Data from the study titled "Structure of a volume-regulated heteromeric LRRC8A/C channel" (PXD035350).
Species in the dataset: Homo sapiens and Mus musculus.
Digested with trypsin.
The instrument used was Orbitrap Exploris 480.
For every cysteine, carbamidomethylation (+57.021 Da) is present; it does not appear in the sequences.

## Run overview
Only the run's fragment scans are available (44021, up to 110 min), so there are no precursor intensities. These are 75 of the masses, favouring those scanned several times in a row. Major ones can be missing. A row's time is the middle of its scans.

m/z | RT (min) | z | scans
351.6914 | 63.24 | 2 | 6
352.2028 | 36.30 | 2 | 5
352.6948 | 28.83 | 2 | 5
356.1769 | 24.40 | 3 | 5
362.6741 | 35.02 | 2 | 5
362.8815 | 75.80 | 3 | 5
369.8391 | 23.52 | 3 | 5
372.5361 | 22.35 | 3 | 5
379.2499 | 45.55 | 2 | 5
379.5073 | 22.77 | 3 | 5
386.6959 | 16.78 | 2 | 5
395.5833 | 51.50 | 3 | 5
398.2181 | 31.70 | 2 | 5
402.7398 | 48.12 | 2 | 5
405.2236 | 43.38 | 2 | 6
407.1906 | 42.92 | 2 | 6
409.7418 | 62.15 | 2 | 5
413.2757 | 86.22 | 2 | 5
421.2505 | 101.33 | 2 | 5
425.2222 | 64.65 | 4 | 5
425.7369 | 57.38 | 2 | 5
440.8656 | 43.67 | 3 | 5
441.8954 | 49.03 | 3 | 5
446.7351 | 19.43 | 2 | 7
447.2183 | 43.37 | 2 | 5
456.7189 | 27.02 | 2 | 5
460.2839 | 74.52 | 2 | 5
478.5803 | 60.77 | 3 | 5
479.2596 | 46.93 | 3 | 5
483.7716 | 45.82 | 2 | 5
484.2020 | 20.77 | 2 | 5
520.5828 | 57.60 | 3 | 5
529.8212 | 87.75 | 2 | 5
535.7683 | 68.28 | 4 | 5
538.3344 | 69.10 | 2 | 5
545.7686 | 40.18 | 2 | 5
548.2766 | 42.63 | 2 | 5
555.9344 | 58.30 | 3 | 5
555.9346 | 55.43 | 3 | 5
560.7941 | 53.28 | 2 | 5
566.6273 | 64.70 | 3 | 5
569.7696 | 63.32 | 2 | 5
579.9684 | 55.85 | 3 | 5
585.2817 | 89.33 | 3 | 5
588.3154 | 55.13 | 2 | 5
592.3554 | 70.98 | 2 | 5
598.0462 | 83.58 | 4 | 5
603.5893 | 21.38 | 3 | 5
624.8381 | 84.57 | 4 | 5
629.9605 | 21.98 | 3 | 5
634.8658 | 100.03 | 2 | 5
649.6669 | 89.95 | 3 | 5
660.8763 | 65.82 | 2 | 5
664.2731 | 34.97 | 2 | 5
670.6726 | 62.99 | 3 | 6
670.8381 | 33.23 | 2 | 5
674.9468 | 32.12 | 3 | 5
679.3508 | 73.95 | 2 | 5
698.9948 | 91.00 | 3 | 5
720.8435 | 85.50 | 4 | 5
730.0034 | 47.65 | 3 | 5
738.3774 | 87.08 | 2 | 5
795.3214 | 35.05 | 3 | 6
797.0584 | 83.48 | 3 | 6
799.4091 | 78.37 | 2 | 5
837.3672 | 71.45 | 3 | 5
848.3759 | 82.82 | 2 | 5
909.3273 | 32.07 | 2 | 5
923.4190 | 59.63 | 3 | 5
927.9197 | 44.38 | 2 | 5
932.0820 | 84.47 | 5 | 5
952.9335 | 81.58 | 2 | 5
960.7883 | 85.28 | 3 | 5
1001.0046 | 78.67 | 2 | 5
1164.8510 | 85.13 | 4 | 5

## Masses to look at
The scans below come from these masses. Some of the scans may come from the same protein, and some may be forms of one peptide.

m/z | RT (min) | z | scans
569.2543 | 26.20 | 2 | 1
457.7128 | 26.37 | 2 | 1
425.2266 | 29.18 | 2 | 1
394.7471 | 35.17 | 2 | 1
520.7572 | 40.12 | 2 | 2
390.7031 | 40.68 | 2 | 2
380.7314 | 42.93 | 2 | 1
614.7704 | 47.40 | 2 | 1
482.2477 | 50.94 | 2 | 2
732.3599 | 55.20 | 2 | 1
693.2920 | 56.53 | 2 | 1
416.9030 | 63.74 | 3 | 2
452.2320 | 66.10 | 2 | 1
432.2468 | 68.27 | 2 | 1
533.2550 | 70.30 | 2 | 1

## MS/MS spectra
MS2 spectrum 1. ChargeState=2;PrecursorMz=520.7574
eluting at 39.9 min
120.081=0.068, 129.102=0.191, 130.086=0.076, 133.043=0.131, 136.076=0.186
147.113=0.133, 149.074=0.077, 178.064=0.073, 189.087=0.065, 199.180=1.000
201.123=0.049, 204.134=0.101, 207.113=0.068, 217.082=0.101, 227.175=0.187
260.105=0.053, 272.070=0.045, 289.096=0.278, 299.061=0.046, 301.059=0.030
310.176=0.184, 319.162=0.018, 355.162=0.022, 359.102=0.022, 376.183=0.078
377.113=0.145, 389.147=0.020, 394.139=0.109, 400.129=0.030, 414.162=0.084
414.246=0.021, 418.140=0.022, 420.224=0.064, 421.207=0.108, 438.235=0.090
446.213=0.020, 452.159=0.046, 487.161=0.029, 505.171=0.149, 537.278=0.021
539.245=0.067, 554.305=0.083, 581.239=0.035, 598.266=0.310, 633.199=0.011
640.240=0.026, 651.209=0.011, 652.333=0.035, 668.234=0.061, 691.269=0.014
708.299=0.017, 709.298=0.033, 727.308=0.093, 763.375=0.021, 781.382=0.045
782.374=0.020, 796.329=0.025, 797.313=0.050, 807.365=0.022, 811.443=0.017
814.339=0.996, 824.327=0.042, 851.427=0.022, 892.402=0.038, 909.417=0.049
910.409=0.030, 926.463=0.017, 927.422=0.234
Possible identities: {"LLSECQYK": "99%"}
Marked peaks: 129.102 (y1-H2O) | 130.086 (y1-NH3) | 133.043 (imm C(cam)) | 136.076 (imm Y) | 147.113 (y1) | 189.087 (int SE-CO) | 199.180 (a2) | 201.123 (int LS) | 217.082 (int SE) | 227.175 (b2) | 289.096 (int CQ) | 310.176 (y2) | 359.102 (int SEC-H2O) | 377.113 (int SEC) | 400.129 (int ECQ-H2O) | 418.140 (int ECQ) | 420.224 (y3-H2O) | 421.207 (y3-NH3) | 438.235 (y3) | 452.159 (int CQY) | 505.171 (int SECQ) | 581.239 (y4-NH3) | 598.266 (y4) | 709.298 (y5-H2O) | 727.308 (y5) | 796.329 (y6-H2O) | 797.313 (y6-NH3) | 814.339 (y6) | 909.417 (y7-H2O) | 927.422 (y7)
Likely co-fragmented peptide: MQELYGDGK/2 at m/z 520.74, with 204.134 (y2) | 260.105 (b2) | 319.162 (y3) | 376.183 (y4) | 389.147 (b3) | 539.245 (y5) | 652.333 (y6)

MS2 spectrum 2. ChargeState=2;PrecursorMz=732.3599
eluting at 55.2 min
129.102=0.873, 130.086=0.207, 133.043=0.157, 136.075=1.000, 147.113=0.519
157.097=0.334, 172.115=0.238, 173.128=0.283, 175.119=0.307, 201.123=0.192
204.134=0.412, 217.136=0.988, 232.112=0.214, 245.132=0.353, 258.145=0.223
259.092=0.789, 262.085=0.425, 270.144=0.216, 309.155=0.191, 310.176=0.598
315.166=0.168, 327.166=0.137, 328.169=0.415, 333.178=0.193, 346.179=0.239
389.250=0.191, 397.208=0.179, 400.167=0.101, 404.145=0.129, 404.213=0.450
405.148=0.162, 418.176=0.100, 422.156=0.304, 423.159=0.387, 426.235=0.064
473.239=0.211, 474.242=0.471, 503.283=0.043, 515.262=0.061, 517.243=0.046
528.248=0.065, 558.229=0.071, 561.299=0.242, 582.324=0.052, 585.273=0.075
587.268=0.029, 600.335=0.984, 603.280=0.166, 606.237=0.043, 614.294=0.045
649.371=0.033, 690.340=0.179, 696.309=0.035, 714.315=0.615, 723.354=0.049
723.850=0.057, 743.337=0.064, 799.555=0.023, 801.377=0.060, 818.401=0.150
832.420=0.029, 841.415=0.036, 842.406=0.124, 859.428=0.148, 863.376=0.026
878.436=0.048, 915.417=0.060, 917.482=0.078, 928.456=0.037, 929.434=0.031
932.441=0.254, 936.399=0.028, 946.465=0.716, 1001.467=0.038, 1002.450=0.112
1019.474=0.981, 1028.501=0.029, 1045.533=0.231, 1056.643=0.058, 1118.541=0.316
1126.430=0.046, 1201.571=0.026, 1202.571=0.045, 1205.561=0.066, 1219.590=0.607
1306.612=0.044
Possible identities: {"MITVSNQEGDTIR": "99%"}
Marked peaks: 175.119 (y1) | 217.136 (a2) | 245.132 (b2) | 328.169 (b3-H2O) | 346.179 (b3) | 389.250 (y3) | 561.299 (y5) | 690.340 (y6) | 723.354 (p-H2O++) | 723.850 (p-NH3++) | 801.377 (y7-NH3) | 818.401 (y7) | 915.417 (y8-NH3) | 932.441 (y8) | 1001.467 (y9-H2O) | 1002.450 (y9-NH3) | 1019.474 (y9) | 1118.541 (y10) | 1201.571 (y11-H2O) | 1202.571 (y11-NH3) | 1219.590 (y11)
Likely co-fragmented peptide: GVTCVSQMPVAEGK/2 at m/z 731.86, with 147.113 (y1) | 157.097 (b2) | 204.134 (y2) | 258.145 (b3) | 333.178 (y3) | 404.213 (y4) | 418.176 (b4) | 503.283 (y5) | 517.243 (b5) | 600.335 (y6) | 859.428 (y8) | 863.376 (b8) | 946.465 (y9) | 1045.533 (y10) | 1205.561 (y11) | 1306.612 (y12)

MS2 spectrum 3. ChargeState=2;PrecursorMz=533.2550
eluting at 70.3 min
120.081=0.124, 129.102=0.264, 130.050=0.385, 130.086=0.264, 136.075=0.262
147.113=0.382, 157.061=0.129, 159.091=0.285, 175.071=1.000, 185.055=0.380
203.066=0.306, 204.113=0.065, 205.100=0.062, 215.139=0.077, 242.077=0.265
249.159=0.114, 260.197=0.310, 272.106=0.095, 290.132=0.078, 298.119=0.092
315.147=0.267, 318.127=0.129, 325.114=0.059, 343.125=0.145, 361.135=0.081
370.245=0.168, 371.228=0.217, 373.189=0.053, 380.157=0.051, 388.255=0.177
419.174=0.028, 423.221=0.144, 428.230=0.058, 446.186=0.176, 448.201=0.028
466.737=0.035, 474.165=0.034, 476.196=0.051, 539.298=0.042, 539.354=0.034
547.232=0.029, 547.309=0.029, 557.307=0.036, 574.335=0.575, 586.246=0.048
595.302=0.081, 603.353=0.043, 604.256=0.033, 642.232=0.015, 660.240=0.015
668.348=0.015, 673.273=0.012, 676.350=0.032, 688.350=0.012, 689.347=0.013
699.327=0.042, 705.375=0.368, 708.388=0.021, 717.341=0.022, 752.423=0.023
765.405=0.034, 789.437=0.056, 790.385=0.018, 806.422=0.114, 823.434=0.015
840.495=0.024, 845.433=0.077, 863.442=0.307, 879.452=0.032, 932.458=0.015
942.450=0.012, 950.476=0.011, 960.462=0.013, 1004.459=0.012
Possible identities: {"DSGTMWQLK": "99%"}
Marked peaks: 129.102 (y1-H2O) | 130.086 (y1-NH3) | 147.113 (y1) | 159.091 (imm W) | 175.071 (a2) | 185.055 (b2-H2O) | 203.066 (b2) | 242.077 (b3-H2O) | 260.197 (y2) | 290.132 (int MW-CO) | 315.147 (int WQ) | 318.127 (int MW) | 343.125 (b4-H2O) | 361.135 (b4) | 370.245 (y3-H2O) | 371.228 (y3-NH3) | 388.255 (y3) | 419.174 (int TMW) | 423.221 (y7-H2O++) | 428.230 (int WQL) | 446.186 (int MWQ) | 466.737 (y8-H2O++) | 474.165 (b5-H2O) | 476.196 (int GTMW) | 547.232 (int TMWQ) | 557.307 (y4-NH3) | 574.335 (y4) | 660.240 (b6-H2O) | 688.350 (y5-NH3) | 705.375 (y5) | 806.422 (y6) | 845.433 (y7-H2O) | 863.442 (y7) | 932.458 (y8-H2O) | 950.476 (y8)

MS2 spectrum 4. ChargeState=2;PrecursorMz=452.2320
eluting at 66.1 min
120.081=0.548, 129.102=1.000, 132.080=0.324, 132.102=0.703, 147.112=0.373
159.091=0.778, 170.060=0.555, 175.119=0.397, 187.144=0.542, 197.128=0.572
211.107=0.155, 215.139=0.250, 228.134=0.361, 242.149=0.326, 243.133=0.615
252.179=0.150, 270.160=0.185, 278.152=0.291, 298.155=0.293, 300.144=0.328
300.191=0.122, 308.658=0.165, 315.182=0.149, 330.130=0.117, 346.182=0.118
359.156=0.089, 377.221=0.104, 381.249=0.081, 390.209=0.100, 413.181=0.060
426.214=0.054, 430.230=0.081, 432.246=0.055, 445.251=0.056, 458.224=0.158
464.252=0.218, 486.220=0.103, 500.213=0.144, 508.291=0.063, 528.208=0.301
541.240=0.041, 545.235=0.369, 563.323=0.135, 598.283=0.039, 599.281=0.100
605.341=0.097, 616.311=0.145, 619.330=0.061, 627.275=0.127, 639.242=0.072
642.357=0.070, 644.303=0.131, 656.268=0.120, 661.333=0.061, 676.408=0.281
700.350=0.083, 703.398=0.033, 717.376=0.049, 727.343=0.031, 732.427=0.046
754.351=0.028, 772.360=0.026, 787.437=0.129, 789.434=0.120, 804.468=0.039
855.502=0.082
Possible identities: {"WKDDVQL": "98%"}
Marked peaks: 132.102 (y1) | 159.091 (imm W) | 242.149 (y2-H2O) | 243.133 (y2-NH3) | 298.155 (b2-NH3) | 315.182 (b2) | 330.130 (int DDV) | 359.156 (int KDD) | 413.181 (b3-NH3) | 458.224 (int KDDV) | 528.208 (b4-NH3) | 545.235 (b4) | 616.311 (a5) | 627.275 (b5-NH3) | 644.303 (b5) | 700.350 (y6-NH3) | 717.376 (y6) | 754.351 (b6-H2O) | 772.360 (b6)

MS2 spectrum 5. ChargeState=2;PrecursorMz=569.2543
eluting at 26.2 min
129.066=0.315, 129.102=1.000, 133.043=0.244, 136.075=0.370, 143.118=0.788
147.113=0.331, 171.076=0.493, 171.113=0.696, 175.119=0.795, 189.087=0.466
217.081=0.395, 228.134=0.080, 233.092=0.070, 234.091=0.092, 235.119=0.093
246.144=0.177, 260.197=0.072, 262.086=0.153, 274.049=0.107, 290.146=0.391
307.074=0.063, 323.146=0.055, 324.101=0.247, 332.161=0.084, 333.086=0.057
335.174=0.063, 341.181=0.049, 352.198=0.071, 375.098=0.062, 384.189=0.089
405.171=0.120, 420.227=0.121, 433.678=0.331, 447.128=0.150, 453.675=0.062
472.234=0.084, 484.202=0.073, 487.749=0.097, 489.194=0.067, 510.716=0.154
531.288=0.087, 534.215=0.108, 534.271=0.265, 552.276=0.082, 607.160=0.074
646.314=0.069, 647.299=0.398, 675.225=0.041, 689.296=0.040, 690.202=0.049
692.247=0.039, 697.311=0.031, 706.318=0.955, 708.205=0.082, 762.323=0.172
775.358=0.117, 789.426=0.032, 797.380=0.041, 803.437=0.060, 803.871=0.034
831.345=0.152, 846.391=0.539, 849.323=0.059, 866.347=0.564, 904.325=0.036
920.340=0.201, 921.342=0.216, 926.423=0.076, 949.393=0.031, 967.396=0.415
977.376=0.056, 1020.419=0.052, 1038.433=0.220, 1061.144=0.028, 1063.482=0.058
Possible identities: {"VATCGDNCIK": "99%"}
Marked peaks: 129.102 (y1-H2O) | 133.043 (imm C(cam)) | 143.118 (a2) | 147.113 (y1) | 171.113 (b2) | 260.197 (y2) | 333.086 (int CGD) | 420.227 (y3) | 433.678 (y7++) | 447.128 (int CGDN) | 484.202 (y8++) | 510.716 (y9-H2O++) | 534.271 (y4) | 689.296 (y6-NH3) | 706.318 (y6) | 849.323 (y7-NH3) | 866.347 (y7) | 949.393 (y8-H2O) | 967.396 (y8) | 1020.419 (y9-H2O) | 1038.433 (y9)

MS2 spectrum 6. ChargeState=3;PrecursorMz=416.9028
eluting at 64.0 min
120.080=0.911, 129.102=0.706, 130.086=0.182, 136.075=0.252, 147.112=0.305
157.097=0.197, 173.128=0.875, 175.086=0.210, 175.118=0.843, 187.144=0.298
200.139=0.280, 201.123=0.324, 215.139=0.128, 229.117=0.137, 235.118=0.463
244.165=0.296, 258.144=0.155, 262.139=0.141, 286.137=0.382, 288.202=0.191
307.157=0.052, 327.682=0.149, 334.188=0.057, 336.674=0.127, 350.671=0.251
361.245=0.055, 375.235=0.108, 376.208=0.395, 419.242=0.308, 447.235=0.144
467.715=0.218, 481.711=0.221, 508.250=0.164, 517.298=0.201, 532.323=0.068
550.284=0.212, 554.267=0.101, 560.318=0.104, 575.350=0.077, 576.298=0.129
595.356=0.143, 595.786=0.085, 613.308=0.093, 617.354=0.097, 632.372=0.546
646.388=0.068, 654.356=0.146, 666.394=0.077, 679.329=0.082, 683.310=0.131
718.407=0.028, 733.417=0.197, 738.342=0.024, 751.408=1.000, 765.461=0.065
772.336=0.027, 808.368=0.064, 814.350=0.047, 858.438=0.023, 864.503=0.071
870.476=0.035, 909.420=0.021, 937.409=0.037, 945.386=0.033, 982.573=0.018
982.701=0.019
Possible identities: {"VGDLLPHVSSPK": "99%"}
Marked peaks: 129.102 (a2) | 130.086 (y1-NH3) | 147.112 (y1) | 157.097 (b2) | 244.165 (y2) | 286.137 (int GDL) | 327.682 (y6++) | 334.188 (int PHV) | 376.208 (y7++) | 508.250 (int PHVSS) | 517.298 (y5) | 654.356 (y6) | 751.408 (y7)
Likely co-fragmented peptide: RREEEMMIR/3 at m/z 417.21, with 175.118 (y1) | 288.202 (y2) | 419.242 (y3) | 550.284 (y4) | 679.329 (y5) | 808.368 (y6) | 937.409 (y7)

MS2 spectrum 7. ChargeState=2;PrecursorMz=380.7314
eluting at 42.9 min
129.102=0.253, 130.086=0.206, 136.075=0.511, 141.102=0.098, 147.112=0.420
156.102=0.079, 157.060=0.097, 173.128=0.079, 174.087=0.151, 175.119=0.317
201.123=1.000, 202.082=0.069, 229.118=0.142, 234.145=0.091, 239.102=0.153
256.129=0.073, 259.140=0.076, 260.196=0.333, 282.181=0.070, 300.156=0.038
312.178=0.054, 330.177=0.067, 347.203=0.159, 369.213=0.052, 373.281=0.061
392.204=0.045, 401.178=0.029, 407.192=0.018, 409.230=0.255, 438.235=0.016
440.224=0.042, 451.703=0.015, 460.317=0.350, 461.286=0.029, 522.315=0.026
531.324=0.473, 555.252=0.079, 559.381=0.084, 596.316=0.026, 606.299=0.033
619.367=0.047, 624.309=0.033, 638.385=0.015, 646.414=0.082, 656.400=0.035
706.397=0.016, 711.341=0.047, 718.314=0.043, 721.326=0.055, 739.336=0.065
Possible identities: {"NSVSIIK": "50%", "NSVSLLK": "50%"}
Leucine and isoleucine cannot be told apart here.
Marked peaks under the best match: 129.102 (y1-H2O) | 130.086 (y1-NH3) | 147.112 (y1) | 174.087 (a2) | 202.082 (b2) | 260.196 (y2) | 373.281 (y3) | 460.317 (y4) | 559.381 (y5) | 646.414 (y6)

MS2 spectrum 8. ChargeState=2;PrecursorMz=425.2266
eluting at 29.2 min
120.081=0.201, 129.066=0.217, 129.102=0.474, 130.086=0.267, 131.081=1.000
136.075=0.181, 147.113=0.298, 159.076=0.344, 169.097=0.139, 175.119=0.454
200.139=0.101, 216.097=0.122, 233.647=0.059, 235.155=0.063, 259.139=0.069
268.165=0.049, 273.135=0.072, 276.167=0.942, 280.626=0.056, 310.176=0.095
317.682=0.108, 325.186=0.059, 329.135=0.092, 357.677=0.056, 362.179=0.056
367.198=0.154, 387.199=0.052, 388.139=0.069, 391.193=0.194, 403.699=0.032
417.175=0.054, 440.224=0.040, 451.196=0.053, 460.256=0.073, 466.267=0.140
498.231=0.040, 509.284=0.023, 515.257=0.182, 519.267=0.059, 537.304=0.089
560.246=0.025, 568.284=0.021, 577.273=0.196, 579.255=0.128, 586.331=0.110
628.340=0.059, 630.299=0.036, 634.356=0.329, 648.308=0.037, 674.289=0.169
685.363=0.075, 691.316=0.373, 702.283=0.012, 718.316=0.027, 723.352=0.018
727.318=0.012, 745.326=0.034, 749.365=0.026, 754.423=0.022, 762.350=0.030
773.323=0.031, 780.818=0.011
Possible identities: {"TNPAVGYK": "99%"}
Marked peaks: 129.102 (y1-H2O) | 130.086 (y1-NH3) | 136.075 (imm Y) | 147.113 (y1) | 216.097 (b2) | 268.165 (int PAV) | 310.176 (y2) | 317.682 (y6++) | 325.186 (int PAVG) | 367.198 (y3) | 466.267 (y4) | 537.304 (y5) | 634.356 (y6)

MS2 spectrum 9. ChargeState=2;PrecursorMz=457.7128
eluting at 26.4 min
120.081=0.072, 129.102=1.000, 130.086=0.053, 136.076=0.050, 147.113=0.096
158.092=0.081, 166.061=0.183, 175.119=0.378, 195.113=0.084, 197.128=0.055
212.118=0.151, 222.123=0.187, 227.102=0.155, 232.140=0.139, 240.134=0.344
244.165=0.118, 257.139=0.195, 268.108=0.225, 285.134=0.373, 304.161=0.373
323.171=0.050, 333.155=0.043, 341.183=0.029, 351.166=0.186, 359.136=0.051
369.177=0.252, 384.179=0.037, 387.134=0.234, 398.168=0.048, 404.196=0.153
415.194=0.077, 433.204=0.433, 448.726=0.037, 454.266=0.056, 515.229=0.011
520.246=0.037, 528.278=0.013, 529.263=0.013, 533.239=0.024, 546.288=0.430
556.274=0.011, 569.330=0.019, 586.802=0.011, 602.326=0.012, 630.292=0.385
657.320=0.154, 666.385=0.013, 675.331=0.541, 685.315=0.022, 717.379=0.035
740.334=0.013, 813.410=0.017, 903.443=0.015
Possible identities: {"FHPECPK": "99%"}
Marked peaks: 120.081 (imm F) | 129.102 (y1-H2O) | 130.086 (y1-NH3) | 147.113 (y1) | 244.165 (y2) | 257.139 (a2) | 285.134 (b2) | 384.179 (y6++) | 404.196 (y3) | 515.229 (y4-H2O) | 533.239 (y4) | 630.292 (y5)

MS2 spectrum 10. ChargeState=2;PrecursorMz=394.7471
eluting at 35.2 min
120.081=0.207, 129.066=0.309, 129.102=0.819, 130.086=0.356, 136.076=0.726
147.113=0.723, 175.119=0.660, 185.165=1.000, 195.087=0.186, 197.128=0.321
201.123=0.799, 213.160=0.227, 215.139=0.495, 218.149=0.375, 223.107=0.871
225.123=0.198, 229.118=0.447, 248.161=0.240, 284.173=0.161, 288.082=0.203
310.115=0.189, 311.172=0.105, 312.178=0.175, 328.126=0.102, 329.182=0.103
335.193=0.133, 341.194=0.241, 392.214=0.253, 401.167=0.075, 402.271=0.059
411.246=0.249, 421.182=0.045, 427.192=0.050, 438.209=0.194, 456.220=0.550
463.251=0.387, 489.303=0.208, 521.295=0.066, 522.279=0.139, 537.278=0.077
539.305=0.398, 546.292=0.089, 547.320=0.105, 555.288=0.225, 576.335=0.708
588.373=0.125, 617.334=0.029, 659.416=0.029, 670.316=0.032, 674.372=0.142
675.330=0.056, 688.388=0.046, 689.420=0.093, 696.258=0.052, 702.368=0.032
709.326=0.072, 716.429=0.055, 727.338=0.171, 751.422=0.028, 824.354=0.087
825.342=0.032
Possible identities: {"VILAGSTK": "99%"}
Marked peaks: 129.102 (y1-H2O) | 130.086 (y1-NH3) | 147.113 (y1) | 185.165 (a2) | 213.160 (b2) | 248.161 (y2) | 329.182 (int LAGS) | 335.193 (y3) | 392.214 (y4) | 463.251 (y5) | 576.335 (y6) | 689.420 (y7)

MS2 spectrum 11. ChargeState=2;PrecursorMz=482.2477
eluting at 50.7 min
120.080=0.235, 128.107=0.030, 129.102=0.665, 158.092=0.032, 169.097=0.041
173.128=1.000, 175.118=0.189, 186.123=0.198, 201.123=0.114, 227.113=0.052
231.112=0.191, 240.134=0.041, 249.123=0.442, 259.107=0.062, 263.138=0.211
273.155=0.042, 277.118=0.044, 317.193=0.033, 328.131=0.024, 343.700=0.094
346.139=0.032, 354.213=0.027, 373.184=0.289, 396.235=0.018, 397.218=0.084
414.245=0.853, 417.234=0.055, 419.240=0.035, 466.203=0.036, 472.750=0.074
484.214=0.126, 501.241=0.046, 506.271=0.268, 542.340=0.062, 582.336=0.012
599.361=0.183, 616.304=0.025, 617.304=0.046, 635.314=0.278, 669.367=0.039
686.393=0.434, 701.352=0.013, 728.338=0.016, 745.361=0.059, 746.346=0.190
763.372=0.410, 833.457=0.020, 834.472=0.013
Possible identities: {"SLQESRPF": "99%"}
Marked peaks: 120.080 (imm F) | 173.128 (a2) | 201.123 (b2) | 263.138 (y2) | 373.184 (y6-H2O++) | 419.240 (y3) | 501.241 (int QESR) | 506.271 (y4) | 617.304 (y5-H2O) | 635.314 (y5) | 701.352 (b6) | 745.361 (y6-H2O) | 746.346 (y6-NH3) | 763.372 (y6)

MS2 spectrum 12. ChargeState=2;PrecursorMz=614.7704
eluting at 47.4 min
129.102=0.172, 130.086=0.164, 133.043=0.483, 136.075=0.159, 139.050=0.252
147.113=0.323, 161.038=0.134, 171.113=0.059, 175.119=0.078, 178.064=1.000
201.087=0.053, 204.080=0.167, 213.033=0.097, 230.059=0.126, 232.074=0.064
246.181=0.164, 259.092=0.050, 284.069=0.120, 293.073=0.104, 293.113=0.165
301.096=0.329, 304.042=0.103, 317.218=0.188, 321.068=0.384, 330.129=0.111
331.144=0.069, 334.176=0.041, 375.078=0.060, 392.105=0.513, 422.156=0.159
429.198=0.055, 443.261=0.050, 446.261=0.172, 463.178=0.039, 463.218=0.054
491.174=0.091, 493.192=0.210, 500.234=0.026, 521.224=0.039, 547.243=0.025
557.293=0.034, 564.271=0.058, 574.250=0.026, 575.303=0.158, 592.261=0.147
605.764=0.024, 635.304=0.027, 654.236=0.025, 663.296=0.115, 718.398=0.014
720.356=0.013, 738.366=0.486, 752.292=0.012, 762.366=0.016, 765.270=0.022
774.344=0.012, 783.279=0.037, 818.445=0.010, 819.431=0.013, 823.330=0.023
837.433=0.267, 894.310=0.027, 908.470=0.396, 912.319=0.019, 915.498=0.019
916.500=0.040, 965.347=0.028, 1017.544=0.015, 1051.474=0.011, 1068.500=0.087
Possible identities: {"CCAVYEEAVK": "99%"}
Marked peaks: 129.102 (y1-H2O) | 130.086 (y1-NH3) | 133.043 (a1) | 136.075 (imm Y) | 147.113 (y1) | 171.113 (int AV) | 201.087 (int EA) | 204.080 (int CA-CO) | 232.074 (int CA) | 246.181 (y2) | 259.092 (int EE) | 293.073 (a2) | 293.113 (int YE) | 317.218 (y3) | 321.068 (b2) | 330.129 (int EEA) | 331.144 (int CAV) | 334.176 (int AVY) | 392.105 (b3) | 422.156 (int YEE) | 429.198 (int EEAV) | 446.261 (y4) | 463.178 (a4) | 463.218 (int AVYE) | 491.174 (b4) | 493.192 (int YEEA) | 521.224 (int VYEE) | 557.293 (y5-H2O) | 575.303 (y5) | 605.764 (p-H2O++) | 654.236 (b5) | 720.356 (y6-H2O) | 738.366 (y6) | 765.270 (b6-H2O) | 783.279 (b6) | 819.431 (y7-H2O) | 837.433 (y7) | 894.310 (b7-H2O) | 908.470 (y8) | 912.319 (b7) | 965.347 (b8-H2O) | 1051.474 (y9-NH3) | 1068.500 (y9)

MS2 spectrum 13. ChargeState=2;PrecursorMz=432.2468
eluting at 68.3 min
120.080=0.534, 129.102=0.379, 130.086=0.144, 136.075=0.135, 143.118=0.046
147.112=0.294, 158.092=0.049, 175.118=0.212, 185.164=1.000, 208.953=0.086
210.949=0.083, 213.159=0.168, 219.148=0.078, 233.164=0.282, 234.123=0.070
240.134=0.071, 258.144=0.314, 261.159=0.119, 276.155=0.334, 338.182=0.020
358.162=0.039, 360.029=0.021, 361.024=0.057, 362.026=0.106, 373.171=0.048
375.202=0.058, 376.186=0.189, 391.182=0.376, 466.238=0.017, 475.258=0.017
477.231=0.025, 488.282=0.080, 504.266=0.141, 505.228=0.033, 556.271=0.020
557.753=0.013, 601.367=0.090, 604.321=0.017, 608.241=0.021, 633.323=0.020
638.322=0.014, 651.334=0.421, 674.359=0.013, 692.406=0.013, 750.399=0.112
Possible identities: {"LVFIDEK": "98%"}
Marked peaks: 120.080 (imm F) | 129.102 (y1-H2O) | 130.086 (y1-NH3) | 147.112 (y1) | 185.164 (a2) | 213.159 (b2) | 233.164 (int FI-CO) | 258.144 (y2-H2O) | 261.159 (int FI) | 276.155 (y2) | 358.162 (int IDE) | 373.171 (y3-H2O) | 376.186 (int FID) | 391.182 (y3) | 504.266 (y4) | 505.228 (int FIDE) | 633.323 (y5-H2O) | 651.334 (y5) | 750.399 (y6)

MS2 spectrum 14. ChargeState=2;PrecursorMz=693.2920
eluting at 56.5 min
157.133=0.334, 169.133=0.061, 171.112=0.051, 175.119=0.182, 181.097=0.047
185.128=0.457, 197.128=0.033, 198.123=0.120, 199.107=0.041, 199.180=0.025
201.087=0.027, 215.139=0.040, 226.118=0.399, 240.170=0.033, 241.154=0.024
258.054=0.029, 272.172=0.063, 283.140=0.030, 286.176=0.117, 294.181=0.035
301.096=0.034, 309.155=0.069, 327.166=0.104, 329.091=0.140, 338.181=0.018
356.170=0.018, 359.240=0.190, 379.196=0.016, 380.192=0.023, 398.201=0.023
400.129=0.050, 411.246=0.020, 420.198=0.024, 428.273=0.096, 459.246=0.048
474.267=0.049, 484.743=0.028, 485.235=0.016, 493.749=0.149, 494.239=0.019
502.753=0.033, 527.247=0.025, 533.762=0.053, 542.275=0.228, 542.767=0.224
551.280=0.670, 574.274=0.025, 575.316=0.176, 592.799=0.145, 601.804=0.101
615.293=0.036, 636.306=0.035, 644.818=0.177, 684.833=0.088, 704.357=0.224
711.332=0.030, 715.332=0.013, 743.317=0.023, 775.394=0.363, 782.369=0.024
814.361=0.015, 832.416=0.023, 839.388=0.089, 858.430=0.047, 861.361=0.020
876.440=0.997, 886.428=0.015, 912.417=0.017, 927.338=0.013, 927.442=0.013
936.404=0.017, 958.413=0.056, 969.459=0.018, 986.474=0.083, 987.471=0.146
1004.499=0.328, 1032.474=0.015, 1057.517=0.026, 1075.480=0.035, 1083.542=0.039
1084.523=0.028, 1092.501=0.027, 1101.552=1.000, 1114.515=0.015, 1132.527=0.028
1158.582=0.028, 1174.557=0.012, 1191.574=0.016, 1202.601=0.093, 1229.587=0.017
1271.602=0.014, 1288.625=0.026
Possible identities: unknown
Part of the spectrum fits: ALTPQTAETDAIR/2 at m/z 693.86, with 175.119 (y1) | 185.128 (b2) | 286.176 (b3) | 359.240 (y3) | 474.267 (y4) | 575.316 (y5) | 704.357 (y6) | 775.394 (y7) | 876.440 (y8) | 1004.499 (y9) | 1101.552 (y10) | 1202.601 (y11)

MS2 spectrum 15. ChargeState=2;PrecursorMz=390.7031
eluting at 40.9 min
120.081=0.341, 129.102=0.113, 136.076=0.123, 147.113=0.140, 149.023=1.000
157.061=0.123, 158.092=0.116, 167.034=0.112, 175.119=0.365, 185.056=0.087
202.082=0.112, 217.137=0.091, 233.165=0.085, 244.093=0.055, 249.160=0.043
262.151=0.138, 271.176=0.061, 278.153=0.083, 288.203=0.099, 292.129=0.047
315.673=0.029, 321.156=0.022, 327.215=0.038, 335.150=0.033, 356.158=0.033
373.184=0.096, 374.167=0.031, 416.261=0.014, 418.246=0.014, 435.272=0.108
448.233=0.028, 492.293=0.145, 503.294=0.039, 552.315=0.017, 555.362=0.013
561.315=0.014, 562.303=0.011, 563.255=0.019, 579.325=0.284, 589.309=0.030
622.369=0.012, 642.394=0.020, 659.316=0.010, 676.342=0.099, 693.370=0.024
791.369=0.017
Possible identities: {"SNSGFLR": "99%"}
Marked peaks: 120.081 (imm F) | 158.092 (y1-NH3) | 175.119 (y1) | 185.056 (b2-NH3) | 202.082 (b2) | 271.176 (y2-NH3) | 288.203 (y2) | 292.129 (int SGF) | 418.246 (y3-NH3) | 435.272 (y3) | 492.293 (y4) | 561.315 (y5-H2O) | 562.303 (y5-NH3) | 579.325 (y5) | 676.342 (y6-NH3) | 693.370 (y6)

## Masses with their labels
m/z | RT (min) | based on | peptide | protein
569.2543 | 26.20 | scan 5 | VATCGDNCIK | WDR19
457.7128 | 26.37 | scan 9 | FHPECPK | UTP6
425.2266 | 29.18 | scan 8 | TNPAVGYK | TTC21B
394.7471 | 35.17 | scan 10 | VILAGSTK | WDR19
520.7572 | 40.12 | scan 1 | LLSECQYK | UTP6
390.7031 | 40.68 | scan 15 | SNSGFLR | UTP6
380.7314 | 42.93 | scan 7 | NSVSIIK (I or L uncertain) | UTP6 (or a close relative)
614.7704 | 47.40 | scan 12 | CCAVYEEAVK | UTP6
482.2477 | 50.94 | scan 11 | SLQESRPF | UTP6
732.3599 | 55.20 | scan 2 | MITVSNQEGDTIR | WDR19
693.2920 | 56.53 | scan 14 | unassigned | -
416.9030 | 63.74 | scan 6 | VGDLLPHVSSPK | WDR19
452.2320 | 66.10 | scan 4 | WKDDVQL | UTP6
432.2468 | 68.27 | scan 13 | LVFIDEK | WDR19 (or a close relative)
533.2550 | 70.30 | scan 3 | DSGTMWQLK | UTP6

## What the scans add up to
- Scans 1, 3, 4, 7, 9, 11, 12 and 15: 8 peptides of U3 small nucleolar RNA-associated protein 6 homolog (UTP6, Q9NYH9). These scans cover residues 103-109, 171-177, 228-234, 309-318, 341-347, 366-373, 401-409 and 499-506 of its 597 residues. 1 of the peptides could also come from a close relative.
- Scans 2, 5, 6, 10 and 13: 5 peptides of WD repeat-containing protein 19 (WDR19, Q8NEZ3). These scans cover residues 161-173, 290-299, 529-535, 596-603 and 885-896 of its 1342 residues. 1 of the peptides could also come from a close relative.